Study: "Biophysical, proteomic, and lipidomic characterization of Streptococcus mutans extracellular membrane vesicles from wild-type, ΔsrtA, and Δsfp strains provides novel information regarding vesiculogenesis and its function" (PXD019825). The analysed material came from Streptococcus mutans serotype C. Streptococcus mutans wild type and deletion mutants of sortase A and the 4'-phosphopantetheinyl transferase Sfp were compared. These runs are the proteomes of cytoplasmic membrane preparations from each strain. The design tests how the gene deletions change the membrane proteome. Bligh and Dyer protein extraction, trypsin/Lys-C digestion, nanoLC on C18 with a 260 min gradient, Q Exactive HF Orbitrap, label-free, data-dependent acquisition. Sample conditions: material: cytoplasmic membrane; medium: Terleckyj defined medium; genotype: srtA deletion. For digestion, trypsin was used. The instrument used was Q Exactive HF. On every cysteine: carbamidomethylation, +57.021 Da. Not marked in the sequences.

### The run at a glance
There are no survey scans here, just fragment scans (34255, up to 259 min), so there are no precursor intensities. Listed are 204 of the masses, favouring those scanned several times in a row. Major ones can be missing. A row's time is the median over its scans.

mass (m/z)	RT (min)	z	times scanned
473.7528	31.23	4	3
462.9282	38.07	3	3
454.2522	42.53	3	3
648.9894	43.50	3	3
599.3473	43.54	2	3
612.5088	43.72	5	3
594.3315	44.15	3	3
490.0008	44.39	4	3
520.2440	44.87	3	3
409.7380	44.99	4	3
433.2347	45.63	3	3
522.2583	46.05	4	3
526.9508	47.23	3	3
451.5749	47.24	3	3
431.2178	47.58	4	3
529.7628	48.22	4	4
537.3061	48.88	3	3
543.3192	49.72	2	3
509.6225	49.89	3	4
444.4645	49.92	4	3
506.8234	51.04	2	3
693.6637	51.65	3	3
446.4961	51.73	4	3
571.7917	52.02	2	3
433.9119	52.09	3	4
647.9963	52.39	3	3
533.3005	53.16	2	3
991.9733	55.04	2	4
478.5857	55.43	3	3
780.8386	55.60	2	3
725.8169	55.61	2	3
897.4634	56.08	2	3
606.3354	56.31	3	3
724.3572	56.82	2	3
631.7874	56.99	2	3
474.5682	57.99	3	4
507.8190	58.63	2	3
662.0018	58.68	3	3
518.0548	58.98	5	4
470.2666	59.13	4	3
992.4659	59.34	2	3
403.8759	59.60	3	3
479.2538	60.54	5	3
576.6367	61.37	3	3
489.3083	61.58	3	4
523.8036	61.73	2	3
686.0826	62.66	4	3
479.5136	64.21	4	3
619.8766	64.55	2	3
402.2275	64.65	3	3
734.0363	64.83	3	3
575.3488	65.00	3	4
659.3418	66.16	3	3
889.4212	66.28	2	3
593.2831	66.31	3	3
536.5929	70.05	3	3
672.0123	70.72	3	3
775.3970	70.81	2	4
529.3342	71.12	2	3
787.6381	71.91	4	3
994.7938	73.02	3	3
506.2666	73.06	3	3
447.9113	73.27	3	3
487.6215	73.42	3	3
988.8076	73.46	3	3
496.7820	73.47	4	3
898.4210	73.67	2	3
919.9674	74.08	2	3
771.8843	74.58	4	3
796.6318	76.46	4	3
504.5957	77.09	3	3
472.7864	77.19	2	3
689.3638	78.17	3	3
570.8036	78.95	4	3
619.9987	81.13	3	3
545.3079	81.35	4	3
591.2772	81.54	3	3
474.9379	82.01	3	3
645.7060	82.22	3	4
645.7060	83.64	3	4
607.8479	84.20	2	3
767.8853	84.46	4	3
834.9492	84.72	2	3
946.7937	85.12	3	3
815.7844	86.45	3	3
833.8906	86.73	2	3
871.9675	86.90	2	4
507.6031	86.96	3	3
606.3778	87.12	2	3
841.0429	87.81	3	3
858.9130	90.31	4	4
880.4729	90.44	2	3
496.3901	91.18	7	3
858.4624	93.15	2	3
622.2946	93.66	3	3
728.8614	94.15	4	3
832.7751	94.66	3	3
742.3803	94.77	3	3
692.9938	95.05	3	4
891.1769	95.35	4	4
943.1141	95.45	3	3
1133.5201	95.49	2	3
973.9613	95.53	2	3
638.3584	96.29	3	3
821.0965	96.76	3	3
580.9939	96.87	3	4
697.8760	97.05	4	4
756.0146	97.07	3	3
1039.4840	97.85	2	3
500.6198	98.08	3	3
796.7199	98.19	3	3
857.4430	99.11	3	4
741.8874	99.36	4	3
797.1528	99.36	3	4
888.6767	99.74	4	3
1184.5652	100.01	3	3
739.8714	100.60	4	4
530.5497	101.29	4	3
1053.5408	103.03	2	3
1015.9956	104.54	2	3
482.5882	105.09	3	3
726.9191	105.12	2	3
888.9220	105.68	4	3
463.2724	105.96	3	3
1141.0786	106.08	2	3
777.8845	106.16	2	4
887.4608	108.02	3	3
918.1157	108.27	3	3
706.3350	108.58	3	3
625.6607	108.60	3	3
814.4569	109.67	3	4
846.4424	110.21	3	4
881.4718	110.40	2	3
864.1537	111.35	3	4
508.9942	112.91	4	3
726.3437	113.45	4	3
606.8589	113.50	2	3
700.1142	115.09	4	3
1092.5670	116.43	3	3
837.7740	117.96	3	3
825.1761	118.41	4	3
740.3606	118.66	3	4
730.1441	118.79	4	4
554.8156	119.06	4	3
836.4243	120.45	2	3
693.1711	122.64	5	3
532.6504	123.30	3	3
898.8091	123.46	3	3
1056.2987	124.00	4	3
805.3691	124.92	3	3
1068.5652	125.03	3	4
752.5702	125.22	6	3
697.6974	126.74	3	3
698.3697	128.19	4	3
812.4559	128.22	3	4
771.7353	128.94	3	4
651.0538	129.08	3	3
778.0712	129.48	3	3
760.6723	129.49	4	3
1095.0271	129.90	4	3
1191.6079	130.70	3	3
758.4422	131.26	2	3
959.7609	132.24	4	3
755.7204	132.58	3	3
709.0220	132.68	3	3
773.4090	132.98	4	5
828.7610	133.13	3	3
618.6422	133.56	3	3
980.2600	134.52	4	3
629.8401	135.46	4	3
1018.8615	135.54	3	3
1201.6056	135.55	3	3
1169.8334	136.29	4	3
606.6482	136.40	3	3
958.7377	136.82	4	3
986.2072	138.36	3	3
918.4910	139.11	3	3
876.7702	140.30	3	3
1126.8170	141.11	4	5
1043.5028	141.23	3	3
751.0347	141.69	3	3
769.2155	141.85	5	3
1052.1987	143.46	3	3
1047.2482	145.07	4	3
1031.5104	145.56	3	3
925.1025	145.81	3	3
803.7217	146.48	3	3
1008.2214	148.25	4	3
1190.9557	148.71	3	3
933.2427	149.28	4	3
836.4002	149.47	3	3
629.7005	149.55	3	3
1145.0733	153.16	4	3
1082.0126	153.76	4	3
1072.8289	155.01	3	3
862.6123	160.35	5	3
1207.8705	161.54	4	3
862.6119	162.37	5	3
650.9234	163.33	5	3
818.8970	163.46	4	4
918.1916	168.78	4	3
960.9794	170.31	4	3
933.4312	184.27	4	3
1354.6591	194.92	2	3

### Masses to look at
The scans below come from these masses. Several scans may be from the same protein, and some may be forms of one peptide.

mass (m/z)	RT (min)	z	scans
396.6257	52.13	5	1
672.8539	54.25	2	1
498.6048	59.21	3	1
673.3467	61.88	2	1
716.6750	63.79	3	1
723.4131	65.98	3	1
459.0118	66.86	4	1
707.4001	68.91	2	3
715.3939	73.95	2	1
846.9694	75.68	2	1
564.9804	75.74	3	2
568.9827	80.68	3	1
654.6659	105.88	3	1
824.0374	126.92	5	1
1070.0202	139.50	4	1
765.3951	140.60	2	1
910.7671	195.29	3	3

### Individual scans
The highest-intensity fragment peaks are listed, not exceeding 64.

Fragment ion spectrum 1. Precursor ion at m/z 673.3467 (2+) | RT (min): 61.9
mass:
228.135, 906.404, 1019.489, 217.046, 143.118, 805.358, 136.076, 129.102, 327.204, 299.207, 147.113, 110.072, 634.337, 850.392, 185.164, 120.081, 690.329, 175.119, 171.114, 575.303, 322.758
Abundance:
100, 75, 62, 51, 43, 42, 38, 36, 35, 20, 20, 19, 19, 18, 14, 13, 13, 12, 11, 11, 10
Best candidate: GGLVLTN(deam)DEDLAK
Match probability: 0.99
Interpreted peaks:
b3: 228.135
y8: 906.404
y9: 1019.489
GL-CO internal: 143.118
y7: 805.358
y1-H2O: 129.102
b4: 327.204
a4: 299.207
y1: 147.113
y6: 690.329
GL internal: 171.114
y5: 575.303

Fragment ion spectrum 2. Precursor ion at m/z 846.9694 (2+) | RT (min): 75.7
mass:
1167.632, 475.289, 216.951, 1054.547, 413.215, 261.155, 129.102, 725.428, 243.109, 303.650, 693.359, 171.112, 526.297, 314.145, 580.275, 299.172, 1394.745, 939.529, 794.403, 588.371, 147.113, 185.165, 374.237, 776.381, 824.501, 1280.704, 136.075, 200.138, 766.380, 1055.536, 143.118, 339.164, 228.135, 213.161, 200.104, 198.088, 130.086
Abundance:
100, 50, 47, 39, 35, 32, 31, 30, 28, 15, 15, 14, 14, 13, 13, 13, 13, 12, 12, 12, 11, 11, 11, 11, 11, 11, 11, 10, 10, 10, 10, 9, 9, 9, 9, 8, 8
Best candidate: VAQNILDDVHITLNK
Match probability: 0.99
Interpreted peaks:
y10: 1167.632
y4: 475.289
y9: 1054.547
b4: 413.215
y2: 261.155
y1-H2O: 129.102
y6: 725.428
QN internal: 243.109
b2: 171.112
b5: 526.297
AQN internal: 314.145
b3: 299.172
y12: 1394.745
y8: 939.529
y5: 588.371
y1: 147.113
y3: 374.237
y7: 824.501
y11: 1280.704
NI-CO internal: 200.138
a2: 143.118
NI internal: 228.135
AQ internal: 200.104
y1-NH3: 130.086

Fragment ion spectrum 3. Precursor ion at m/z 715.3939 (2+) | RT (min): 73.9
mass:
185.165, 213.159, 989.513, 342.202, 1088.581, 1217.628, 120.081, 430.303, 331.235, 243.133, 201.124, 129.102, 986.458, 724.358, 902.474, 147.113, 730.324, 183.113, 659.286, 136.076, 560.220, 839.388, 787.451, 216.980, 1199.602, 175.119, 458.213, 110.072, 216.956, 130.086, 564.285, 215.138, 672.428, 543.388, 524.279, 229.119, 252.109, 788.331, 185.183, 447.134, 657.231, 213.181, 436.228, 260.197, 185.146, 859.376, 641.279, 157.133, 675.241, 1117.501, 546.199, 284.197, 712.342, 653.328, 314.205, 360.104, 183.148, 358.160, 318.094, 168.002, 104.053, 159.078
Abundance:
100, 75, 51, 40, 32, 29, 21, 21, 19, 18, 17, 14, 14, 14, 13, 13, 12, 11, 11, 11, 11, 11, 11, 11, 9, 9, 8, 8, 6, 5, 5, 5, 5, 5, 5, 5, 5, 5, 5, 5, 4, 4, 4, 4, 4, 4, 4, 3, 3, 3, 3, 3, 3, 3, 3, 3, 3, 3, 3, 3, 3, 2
Best candidate: VLEVSDDEIVAIK
Match probability: 0.99
Interpreted peaks:
a2: 185.165
b2: 213.159
y9: 989.513
b3: 342.202
y10: 1088.581
y11: 1217.628
y4: 430.303
y3: 331.235
LE internal: 243.133
EV-CO internal: 201.124
y1-H2O: 129.102
y8: 902.474
y1: 147.113
y7: 787.451
y11-H2O: 1199.602
y1-NH3: 130.086
LE-CO internal: 215.138
y6: 672.428
y5: 543.388
EV internal: 229.119
SDDE internal: 447.134
y2: 260.197
IVA internal: 284.197
a3: 314.205
DDE internal: 360.104
DEI internal: 358.160
SDD internal: 318.094
Probably mixed in: HNLAQFNNSMFDAESVYR (3+), giving y1 175.119, b2 252.109, b4 436.228, y4 524.279, b5 564.285, y5 653.328, y6 724.358, y7 839.388, y8 986.458, y9 1117.501

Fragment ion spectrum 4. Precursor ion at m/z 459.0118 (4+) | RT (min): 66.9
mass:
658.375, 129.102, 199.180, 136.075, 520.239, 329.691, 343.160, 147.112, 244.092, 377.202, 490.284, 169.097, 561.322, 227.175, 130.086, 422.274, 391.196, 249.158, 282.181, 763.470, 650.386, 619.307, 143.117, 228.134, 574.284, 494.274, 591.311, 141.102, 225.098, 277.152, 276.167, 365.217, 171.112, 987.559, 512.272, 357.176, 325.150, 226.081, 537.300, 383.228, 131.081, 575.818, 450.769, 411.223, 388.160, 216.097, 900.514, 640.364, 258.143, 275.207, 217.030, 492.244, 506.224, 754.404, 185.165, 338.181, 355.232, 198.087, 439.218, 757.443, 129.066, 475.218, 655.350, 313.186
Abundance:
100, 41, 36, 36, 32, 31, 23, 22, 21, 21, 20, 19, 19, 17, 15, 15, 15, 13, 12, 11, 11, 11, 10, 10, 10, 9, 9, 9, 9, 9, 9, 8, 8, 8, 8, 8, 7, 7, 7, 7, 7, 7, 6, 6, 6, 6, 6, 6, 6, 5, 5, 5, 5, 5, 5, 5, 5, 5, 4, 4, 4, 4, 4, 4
Best candidate: LIVAGASAYSHIIDFKK
Match probability: 0.99
Interpreted peaks:
y1-H2O: 129.102
a2: 199.180
Imm-Y: 136.075
y1: 147.112
b2: 227.175
y1-NH3: 130.086
y3: 422.274
y6: 763.470
y5: 650.386
VAG internal: 228.134
y8: 987.559
y4: 537.300
y9(2+): 575.818
y7(2+): 450.769
YSH internal: 388.160
GAS internal: 216.097
y2: 275.207
y14(2+): 754.404
SHI internal: 338.181
GAS-H2O internal: 198.087
Probably mixed in: YLNEVVPALTEK (3+), giving b2 277.152, y3 377.202, b3 391.196, y4 490.284, b4 520.239, y5 561.322, b5 619.307, y6 658.375, y7 757.443

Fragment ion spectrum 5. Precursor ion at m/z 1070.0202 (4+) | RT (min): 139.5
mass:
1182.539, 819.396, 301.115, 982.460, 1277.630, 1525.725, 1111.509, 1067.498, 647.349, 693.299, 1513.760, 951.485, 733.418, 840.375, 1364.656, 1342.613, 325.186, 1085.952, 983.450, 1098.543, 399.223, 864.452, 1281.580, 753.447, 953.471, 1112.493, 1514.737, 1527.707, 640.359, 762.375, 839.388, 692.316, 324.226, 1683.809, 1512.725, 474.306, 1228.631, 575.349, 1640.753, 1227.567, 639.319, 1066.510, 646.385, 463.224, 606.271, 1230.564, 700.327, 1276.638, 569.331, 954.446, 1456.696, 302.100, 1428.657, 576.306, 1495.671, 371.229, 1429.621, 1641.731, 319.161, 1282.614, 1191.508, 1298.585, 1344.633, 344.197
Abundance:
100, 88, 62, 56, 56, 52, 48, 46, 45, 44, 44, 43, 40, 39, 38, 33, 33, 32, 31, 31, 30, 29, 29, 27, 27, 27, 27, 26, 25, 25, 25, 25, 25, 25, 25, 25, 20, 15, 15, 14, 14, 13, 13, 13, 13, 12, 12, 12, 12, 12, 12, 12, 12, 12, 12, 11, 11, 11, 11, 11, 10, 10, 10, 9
Best candidate: unidentified

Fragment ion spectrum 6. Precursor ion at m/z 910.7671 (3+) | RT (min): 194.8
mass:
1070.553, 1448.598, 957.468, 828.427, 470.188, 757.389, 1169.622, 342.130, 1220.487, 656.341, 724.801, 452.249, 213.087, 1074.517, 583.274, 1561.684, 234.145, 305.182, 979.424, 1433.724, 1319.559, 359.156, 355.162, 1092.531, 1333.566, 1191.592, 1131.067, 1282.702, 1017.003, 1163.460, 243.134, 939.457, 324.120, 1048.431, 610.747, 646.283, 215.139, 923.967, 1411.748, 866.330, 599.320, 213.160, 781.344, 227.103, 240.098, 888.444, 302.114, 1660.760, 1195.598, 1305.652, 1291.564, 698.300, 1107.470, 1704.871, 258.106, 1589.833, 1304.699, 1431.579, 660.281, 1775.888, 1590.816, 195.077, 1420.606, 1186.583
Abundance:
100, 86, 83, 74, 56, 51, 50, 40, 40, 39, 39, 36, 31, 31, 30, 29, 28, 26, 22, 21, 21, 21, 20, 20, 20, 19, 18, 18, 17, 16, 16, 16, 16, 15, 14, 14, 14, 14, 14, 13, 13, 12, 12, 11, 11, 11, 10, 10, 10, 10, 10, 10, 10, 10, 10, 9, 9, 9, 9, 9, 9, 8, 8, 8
Best candidate: unassigned

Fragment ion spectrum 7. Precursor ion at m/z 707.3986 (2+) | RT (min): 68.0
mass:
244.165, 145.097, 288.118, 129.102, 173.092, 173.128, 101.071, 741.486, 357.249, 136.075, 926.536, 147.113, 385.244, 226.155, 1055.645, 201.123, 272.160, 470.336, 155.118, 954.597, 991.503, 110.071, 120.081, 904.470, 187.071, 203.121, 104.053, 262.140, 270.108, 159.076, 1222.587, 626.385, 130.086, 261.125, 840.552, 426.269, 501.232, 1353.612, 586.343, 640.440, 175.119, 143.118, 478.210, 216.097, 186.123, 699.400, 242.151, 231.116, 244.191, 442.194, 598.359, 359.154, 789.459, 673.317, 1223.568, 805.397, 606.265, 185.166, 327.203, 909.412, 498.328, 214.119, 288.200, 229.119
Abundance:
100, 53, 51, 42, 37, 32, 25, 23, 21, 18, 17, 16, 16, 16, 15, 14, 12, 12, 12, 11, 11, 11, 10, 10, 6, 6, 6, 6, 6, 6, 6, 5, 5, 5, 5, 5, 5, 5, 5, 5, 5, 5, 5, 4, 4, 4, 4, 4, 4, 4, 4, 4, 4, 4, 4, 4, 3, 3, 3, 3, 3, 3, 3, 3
Best candidate: TADATNVTGIIIPK
Match probability: 0.99
Interpreted peaks:
y2: 244.165
a2: 145.097
b3: 288.118
y1-H2O: 129.102
b2: 173.092
VT-CO internal: 173.128
y7: 741.486
y3: 357.249
y1: 147.113
TGII internal: 385.244
y2-H2O: 226.155
y10: 1055.645
VT internal: 201.123
TGI internal: 272.160
y4: 470.336
y9: 954.597
AD internal: 187.071
b3-H2O: 270.108
TG internal: 159.076
y1-NH3: 130.086
y8: 840.552
y6: 640.440
TN internal: 216.097
NV-CO internal: 186.123
b5-H2O: 442.194
b4: 359.154
b7: 673.317
NV internal: 214.119

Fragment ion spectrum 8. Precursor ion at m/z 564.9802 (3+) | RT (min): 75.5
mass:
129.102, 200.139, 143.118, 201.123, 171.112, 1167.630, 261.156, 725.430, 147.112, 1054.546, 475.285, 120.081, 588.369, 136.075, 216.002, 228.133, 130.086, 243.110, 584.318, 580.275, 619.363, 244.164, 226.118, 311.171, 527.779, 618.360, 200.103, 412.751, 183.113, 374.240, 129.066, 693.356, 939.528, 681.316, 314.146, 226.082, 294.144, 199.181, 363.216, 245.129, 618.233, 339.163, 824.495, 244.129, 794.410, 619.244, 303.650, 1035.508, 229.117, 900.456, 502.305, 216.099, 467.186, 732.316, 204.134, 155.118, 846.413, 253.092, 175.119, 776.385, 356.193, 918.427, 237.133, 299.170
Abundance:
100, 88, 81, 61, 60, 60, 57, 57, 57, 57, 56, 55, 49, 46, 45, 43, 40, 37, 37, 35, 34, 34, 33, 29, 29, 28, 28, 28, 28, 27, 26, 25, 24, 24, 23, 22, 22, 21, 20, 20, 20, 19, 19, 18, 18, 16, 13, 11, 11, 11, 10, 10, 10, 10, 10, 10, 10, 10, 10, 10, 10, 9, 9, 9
The same neutral mass as scan 2, in a different charge state and at about the same time. Shared peaks include that scan's y3, y4, y5, y6, y7, y8, y9 and y10.
Best candidate: VAQNILDDVHITLNK
Match probability: 0.99
Interpreted peaks:
y1-H2O: 129.102
NI-CO internal: 200.139
a2: 143.118
LD-CO internal: 201.123
b2: 171.112
y10: 1167.630
y2: 261.156
y6: 725.430
y1: 147.112
y9: 1054.546
y4: 475.285
y5: 588.369
NI internal: 228.133
y1-NH3: 130.086
QN internal: 243.110
y10(2+): 584.318
y9(2+): 527.779
AQ internal: 200.103
y7(2+): 412.751
y3: 374.240
y8: 939.528
AQN internal: 314.146
y6(2+): 363.216
y7: 824.495
y2-NH3: 244.129
LD internal: 229.117
DDVH internal: 467.186
QNI internal: 356.193
VH internal: 237.133
b3: 299.170

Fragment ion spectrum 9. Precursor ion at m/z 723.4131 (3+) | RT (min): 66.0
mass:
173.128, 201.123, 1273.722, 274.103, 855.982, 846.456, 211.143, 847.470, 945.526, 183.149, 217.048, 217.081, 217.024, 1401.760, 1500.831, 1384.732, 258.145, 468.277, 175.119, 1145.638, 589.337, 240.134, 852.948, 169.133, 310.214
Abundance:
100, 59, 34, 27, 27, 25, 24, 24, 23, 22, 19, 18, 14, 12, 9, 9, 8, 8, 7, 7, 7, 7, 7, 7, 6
Best candidate: TVVGTPIVQGATVVGTVEKQGK
Match probability: 0.90
Interpreted peaks:
a2: 173.128
b2: 201.123
y13: 1273.722
y17(2+): 855.982
y8: 846.456
PI internal: 211.143
y17-NH3(2+): 847.470
y9: 945.526
PI-CO internal: 183.149
y14: 1401.760
y15: 1500.831
y14-NH3: 1384.732
EK internal: 258.145
y11: 1145.638
y5: 589.337
EK-H2O internal: 240.134

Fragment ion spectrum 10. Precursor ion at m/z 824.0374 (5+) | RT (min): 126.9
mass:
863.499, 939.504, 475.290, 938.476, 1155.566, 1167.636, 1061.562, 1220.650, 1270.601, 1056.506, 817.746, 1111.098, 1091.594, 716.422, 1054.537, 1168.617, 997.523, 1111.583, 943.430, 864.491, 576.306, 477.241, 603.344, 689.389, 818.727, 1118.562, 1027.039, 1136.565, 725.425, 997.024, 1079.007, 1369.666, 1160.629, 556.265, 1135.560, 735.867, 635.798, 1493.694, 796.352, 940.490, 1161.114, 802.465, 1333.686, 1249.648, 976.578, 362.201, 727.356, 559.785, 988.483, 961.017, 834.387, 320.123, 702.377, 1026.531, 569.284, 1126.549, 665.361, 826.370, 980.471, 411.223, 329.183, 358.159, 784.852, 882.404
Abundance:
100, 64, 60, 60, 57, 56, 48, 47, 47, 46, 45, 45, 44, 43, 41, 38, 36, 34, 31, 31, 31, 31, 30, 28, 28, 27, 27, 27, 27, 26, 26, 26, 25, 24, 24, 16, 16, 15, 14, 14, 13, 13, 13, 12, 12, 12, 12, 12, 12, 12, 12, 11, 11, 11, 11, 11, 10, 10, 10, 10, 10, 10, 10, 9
Best candidate: VVSGASENHLFLVDVTQVVEN(deam)GKVAQNILDDVHITLNK
Match probability: 0.45
Runners-up: VVSGASENHLFLVDVTQVVENGKVAQN(deam)ILDDVHITLNK 0.05
Localization is not certain.
Interpreted peaks (top candidate):
b18-H2O(2+): 939.504
y4: 475.290
y10: 1167.636
y19(2+): 1061.562
y20(2+): 1111.098
y9: 1054.537
y18(2+) 13C: 997.523
y6: 725.425
y18(2+): 997.024
y21(2+): 1160.629
VTQ internal: 329.183

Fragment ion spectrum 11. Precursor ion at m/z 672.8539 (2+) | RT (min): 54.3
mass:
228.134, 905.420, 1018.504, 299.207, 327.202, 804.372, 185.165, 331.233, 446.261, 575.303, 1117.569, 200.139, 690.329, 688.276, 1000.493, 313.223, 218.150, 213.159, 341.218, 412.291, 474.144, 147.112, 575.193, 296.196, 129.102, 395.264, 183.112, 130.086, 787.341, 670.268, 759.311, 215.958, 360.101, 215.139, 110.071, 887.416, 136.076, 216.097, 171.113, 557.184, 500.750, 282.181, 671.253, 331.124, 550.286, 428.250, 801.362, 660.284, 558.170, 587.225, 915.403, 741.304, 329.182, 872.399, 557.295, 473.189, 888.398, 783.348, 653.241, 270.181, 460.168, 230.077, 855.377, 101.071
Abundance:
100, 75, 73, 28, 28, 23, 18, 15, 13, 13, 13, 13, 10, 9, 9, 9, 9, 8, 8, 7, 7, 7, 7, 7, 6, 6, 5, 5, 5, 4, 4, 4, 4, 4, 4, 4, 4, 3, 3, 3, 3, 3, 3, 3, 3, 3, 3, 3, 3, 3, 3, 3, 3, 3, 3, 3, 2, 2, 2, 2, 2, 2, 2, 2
Against scan 1, this peptide measures about 0.99 Da lighter. Recurring here: that scan's b3, b4, y1, y5 and y6. Shifted by that mass: that scan's y7 to 804.372, y8 to 905.420, y9 to 1018.504.
Best candidate: GGLVLTNDEDLAK
Match probability: 0.99
Interpreted peaks:
b3: 228.134
y8: 905.420
y9: 1018.504
a4: 299.207
b4: 327.202
y7: 804.372
LV-CO internal: 185.165
y3: 331.233
y4: 446.261
y5: 575.303
y10: 1117.569
a3: 200.139
y6: 690.329
y9-H2O: 1000.493
y3-H2O: 313.223
y2: 218.150
LV internal: 213.159
NDED internal: 474.144
y1: 147.112
y1-H2O: 129.102
y1-NH3: 130.086
y7-NH3: 787.341
DED internal: 360.101
LT internal: 215.139
y8-H2O: 887.416
TN internal: 216.097
GL internal: 171.113
y9-H2O(2+): 500.750
TND internal: 331.124
y10-H2O(2+): 550.286
y4-H2O: 428.250
LTN internal: 329.182
y5-H2O: 557.295
DEDL internal: 473.189
y8-NH3: 888.398
GLV internal: 270.181
TNDE internal: 460.168
ND internal: 230.077

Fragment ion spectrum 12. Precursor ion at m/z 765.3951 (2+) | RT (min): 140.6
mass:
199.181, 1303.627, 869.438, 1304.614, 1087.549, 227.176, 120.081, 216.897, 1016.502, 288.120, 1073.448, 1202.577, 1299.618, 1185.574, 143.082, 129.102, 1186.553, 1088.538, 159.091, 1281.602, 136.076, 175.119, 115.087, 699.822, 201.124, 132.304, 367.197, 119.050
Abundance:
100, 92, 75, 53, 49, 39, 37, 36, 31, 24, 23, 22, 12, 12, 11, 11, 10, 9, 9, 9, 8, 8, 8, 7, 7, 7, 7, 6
Best candidate: LLTDAFPLYENLV + a sodium ion in place of a proton (+21.982 Da) (site open)
Match probability: 0.90
Interpreted peaks:
a2: 199.181
y11: 1303.627
y7: 869.438
y9: 1087.549
b2: 227.176
Imm-F: 120.081
y8: 1016.502
TDA internal: 288.120
y10: 1202.577
b11: 1299.618
b10: 1185.574
b11-H2O: 1281.602
Imm-Y: 136.076

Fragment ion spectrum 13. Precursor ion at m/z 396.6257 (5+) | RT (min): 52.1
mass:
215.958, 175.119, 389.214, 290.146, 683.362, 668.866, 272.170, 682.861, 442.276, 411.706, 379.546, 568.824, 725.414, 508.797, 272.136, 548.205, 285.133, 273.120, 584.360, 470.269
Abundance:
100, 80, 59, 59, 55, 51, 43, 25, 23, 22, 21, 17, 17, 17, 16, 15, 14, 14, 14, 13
Best candidate: IREALPHRYPMLLVDR
Match probability: 0.90
Interpreted peaks:
y1: 175.119
y3: 389.214
y2: 290.146
b11(2+): 682.861
a4: 442.276
b9(3+): 379.546
b9(2+): 568.824
y2-H2O: 272.136
y2-NH3: 273.120
b4: 470.269

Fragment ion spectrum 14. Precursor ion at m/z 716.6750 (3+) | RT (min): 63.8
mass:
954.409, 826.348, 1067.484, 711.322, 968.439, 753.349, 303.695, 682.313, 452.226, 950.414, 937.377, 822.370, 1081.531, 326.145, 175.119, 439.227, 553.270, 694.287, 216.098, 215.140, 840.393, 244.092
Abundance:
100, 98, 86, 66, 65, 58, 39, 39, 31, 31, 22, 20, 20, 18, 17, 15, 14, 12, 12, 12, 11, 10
Best candidate: TSHINEASQILQDQMNYR
Match probability: 0.99
Interpreted peaks:
y7: 954.409
y6: 826.348
y8: 1067.484
y5: 711.322
b9: 968.439
b7: 753.349
b6: 682.313
y3: 452.226
y7-NH3: 937.377
b8-H2O: 822.370
b10: 1081.531
b3: 326.145
y1: 175.119
b4: 439.227
b5: 553.270
y5-NH3: 694.287
SQ internal: 216.098
NE internal: 244.092

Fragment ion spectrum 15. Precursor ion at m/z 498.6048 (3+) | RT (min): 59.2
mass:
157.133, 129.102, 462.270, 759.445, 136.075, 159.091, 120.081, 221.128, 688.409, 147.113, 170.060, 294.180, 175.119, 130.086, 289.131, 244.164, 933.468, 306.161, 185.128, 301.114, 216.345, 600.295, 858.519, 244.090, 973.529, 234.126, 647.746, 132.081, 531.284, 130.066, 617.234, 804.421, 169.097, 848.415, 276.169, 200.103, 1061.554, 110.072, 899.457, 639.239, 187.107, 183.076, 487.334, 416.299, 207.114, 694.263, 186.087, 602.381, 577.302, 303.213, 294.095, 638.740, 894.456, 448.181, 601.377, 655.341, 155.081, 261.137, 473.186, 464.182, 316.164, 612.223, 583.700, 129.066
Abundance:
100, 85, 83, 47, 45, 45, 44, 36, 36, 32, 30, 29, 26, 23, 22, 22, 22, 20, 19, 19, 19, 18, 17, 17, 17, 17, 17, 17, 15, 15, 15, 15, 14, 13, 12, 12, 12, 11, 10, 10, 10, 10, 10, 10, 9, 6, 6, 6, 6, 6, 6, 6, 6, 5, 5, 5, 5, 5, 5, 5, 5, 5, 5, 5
Best candidate: AITFKENLDPAFK
Match probability: 0.99
Interpreted peaks:
a2: 157.133
y1-H2O: 129.102
y4: 462.270
Imm-F: 120.081
y1: 147.113
y2: 294.180
y1-NH3: 130.086
y8: 933.468
b2: 185.128
y9(2+): 531.284
b7: 804.421
y2-H2O: 276.169
y9: 1061.554
y5: 577.302
y11(2+): 655.341
PAF internal: 316.164
Probably mixed in: WFGQDVASNAIKR (3+), giving y1 175.119, y2 303.213, y3 416.299, y4 487.334, y5 601.377, y6 688.409, y7 759.445, y8 858.519

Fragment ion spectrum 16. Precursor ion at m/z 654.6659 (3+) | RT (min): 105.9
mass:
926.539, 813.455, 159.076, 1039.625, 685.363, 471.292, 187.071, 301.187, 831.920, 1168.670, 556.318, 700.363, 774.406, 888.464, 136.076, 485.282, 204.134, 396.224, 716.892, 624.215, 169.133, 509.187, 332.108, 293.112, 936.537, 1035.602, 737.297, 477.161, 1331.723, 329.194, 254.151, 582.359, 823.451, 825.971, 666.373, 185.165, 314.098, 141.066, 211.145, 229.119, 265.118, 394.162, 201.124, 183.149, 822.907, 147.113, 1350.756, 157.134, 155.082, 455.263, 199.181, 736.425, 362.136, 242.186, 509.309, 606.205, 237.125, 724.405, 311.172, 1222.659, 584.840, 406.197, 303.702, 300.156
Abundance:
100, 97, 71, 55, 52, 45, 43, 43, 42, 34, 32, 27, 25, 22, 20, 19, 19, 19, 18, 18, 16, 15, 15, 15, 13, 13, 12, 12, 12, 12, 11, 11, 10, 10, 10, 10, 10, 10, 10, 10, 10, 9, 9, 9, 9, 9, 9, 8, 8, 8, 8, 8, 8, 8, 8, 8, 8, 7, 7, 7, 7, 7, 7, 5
Best candidate: DALDDTYEIIKEAGVGPR
Match probability: 0.99
Interpreted peaks:
y9: 926.539
y8: 813.455
a2: 159.076
y10: 1039.625
y7: 685.363
b2: 187.071
y15(2+): 831.920
y11: 1168.670
y6: 556.318
y14(2+): 774.406
y16(2+): 888.464
Imm-Y: 136.076
y5: 485.282
y13(2+): 716.892
DTYE internal: 509.187
DDT internal: 332.108
YE internal: 293.112
y12: 1331.723
y3: 329.194
VGP internal: 254.151
y12(2+): 666.373
DDT-H2O internal: 314.098
LD internal: 229.119
TY internal: 265.118
TYE internal: 394.162
LD-CO internal: 201.124
y15-H2O(2+): 822.907
GP internal: 155.082
y9-NH3(2+): 455.263
IK internal: 242.186
TY-CO internal: 237.125
GVGP internal: 311.172
y11(2+): 584.840
YEI internal: 406.197
b3: 300.156

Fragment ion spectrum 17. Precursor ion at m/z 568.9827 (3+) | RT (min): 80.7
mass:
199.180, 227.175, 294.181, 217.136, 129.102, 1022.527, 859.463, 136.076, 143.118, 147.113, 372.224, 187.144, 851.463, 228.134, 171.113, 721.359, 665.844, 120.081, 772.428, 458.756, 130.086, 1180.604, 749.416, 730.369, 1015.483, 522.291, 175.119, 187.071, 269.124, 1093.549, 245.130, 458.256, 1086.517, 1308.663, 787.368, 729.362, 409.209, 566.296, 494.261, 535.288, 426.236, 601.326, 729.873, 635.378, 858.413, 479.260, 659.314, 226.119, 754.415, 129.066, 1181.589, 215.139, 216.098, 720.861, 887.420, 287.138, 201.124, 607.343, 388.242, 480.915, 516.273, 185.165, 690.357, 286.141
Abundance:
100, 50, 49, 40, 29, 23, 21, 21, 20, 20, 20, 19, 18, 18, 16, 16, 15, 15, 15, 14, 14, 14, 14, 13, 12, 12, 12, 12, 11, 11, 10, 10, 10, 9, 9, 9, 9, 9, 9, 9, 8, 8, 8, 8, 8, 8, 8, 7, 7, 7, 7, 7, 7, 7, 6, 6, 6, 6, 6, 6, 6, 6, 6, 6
Against scan 4, this peptide measures about 128.09 Da lighter. The peaks in common include scan 4's b2 and y1. Moved by the same mass: scan 4's y3 to 294.181 (y2 here), y4 to 409.209 (y3 here), y5 to 522.291 (y4 here), y6 to 635.378 (y5 here), y8 to 859.463 (y7 here).
Best candidate: LIVAGASAYSHIIDFK
Match probability: 0.99
Interpreted peaks:
a2: 199.180
b2: 227.175
y2: 294.181
y1-H2O: 129.102
y8: 1022.527
y7: 859.463
Imm-Y: 136.076
VA-CO internal: 143.118
y1: 147.113
VAG internal: 228.134
VA internal: 171.113
Imm-F: 120.081
y6: 772.428
y1-NH3: 130.086
y10: 1180.604
y4: 522.291
y9: 1093.549
y12: 1308.663
y3: 409.209
y5: 635.378
HIID internal: 479.260
y6-H2O: 754.415
AG internal: 129.066
GAS internal: 216.098
y13(2+): 690.357

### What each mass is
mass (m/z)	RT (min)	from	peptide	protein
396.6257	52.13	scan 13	IREALPHRYPMLLVDR	fabZ
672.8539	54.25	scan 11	GGLVLTNDEDLAK	glyA
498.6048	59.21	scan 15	AITFKENLDPAFK	glyA
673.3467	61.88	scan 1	GGLVLTN(deam)DEDLAK	glyA
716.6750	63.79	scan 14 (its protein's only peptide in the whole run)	TSHINEASQILQDQMNYR	ABC transporter ATP-binding protein (A0AAX1K4Q4) (rests on one peptide)
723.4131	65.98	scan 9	TVVGTPIVQGATVVGTVEKQGK	rplU
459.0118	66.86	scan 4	LIVAGASAYSHIIDFKK	glyA
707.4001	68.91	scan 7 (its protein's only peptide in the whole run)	TADATNVTGIIIPK	a variant or close relative of tRNA/rRNA methyltransferase (Q8DWA3) (rests on one peptide)
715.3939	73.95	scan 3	VLEVSDDEIVAIK	fabZ
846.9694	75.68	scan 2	VAQNILDDVHITLNK	glyA
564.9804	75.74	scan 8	VAQNILDDVHITLNK	glyA
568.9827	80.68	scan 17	LIVAGASAYSHIIDFK	glyA
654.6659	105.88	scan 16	DALDDTYEIIKEAGVGPR	Deoxyribonuclease (Q8DVW9)
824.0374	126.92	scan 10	VVSGASENHLFLVDVTQVVEN(deam)GKVAQNILDDVHITLNK (only a guess)	glyA, if the peptide is right
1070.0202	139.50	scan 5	unassigned	-
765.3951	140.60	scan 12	LLTDAFPLYENLV with a sodium ion in place of a proton (+21.982 Da) (unlocalised)	glyA
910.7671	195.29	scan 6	unassigned	-

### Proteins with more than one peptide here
- Scans 1, 2, 4, 8, 11, 12, 15 and 17: 6 peptides of Serine hydroxymethyltransferase (glyA, Q8DU67). These scans cover residues 170-186, 237-249, 272-284, 332-346 and 408-420 of its 420 residues. Scan 10 may belong here too.
- Scans 3 and 13: 2 peptides of 3-hydroxyacyl-[acyl-carrier-protein] dehydratase FabZ (fabZ, A0AAX1K2D6). These scans cover residues 7-35 of its 140 residues.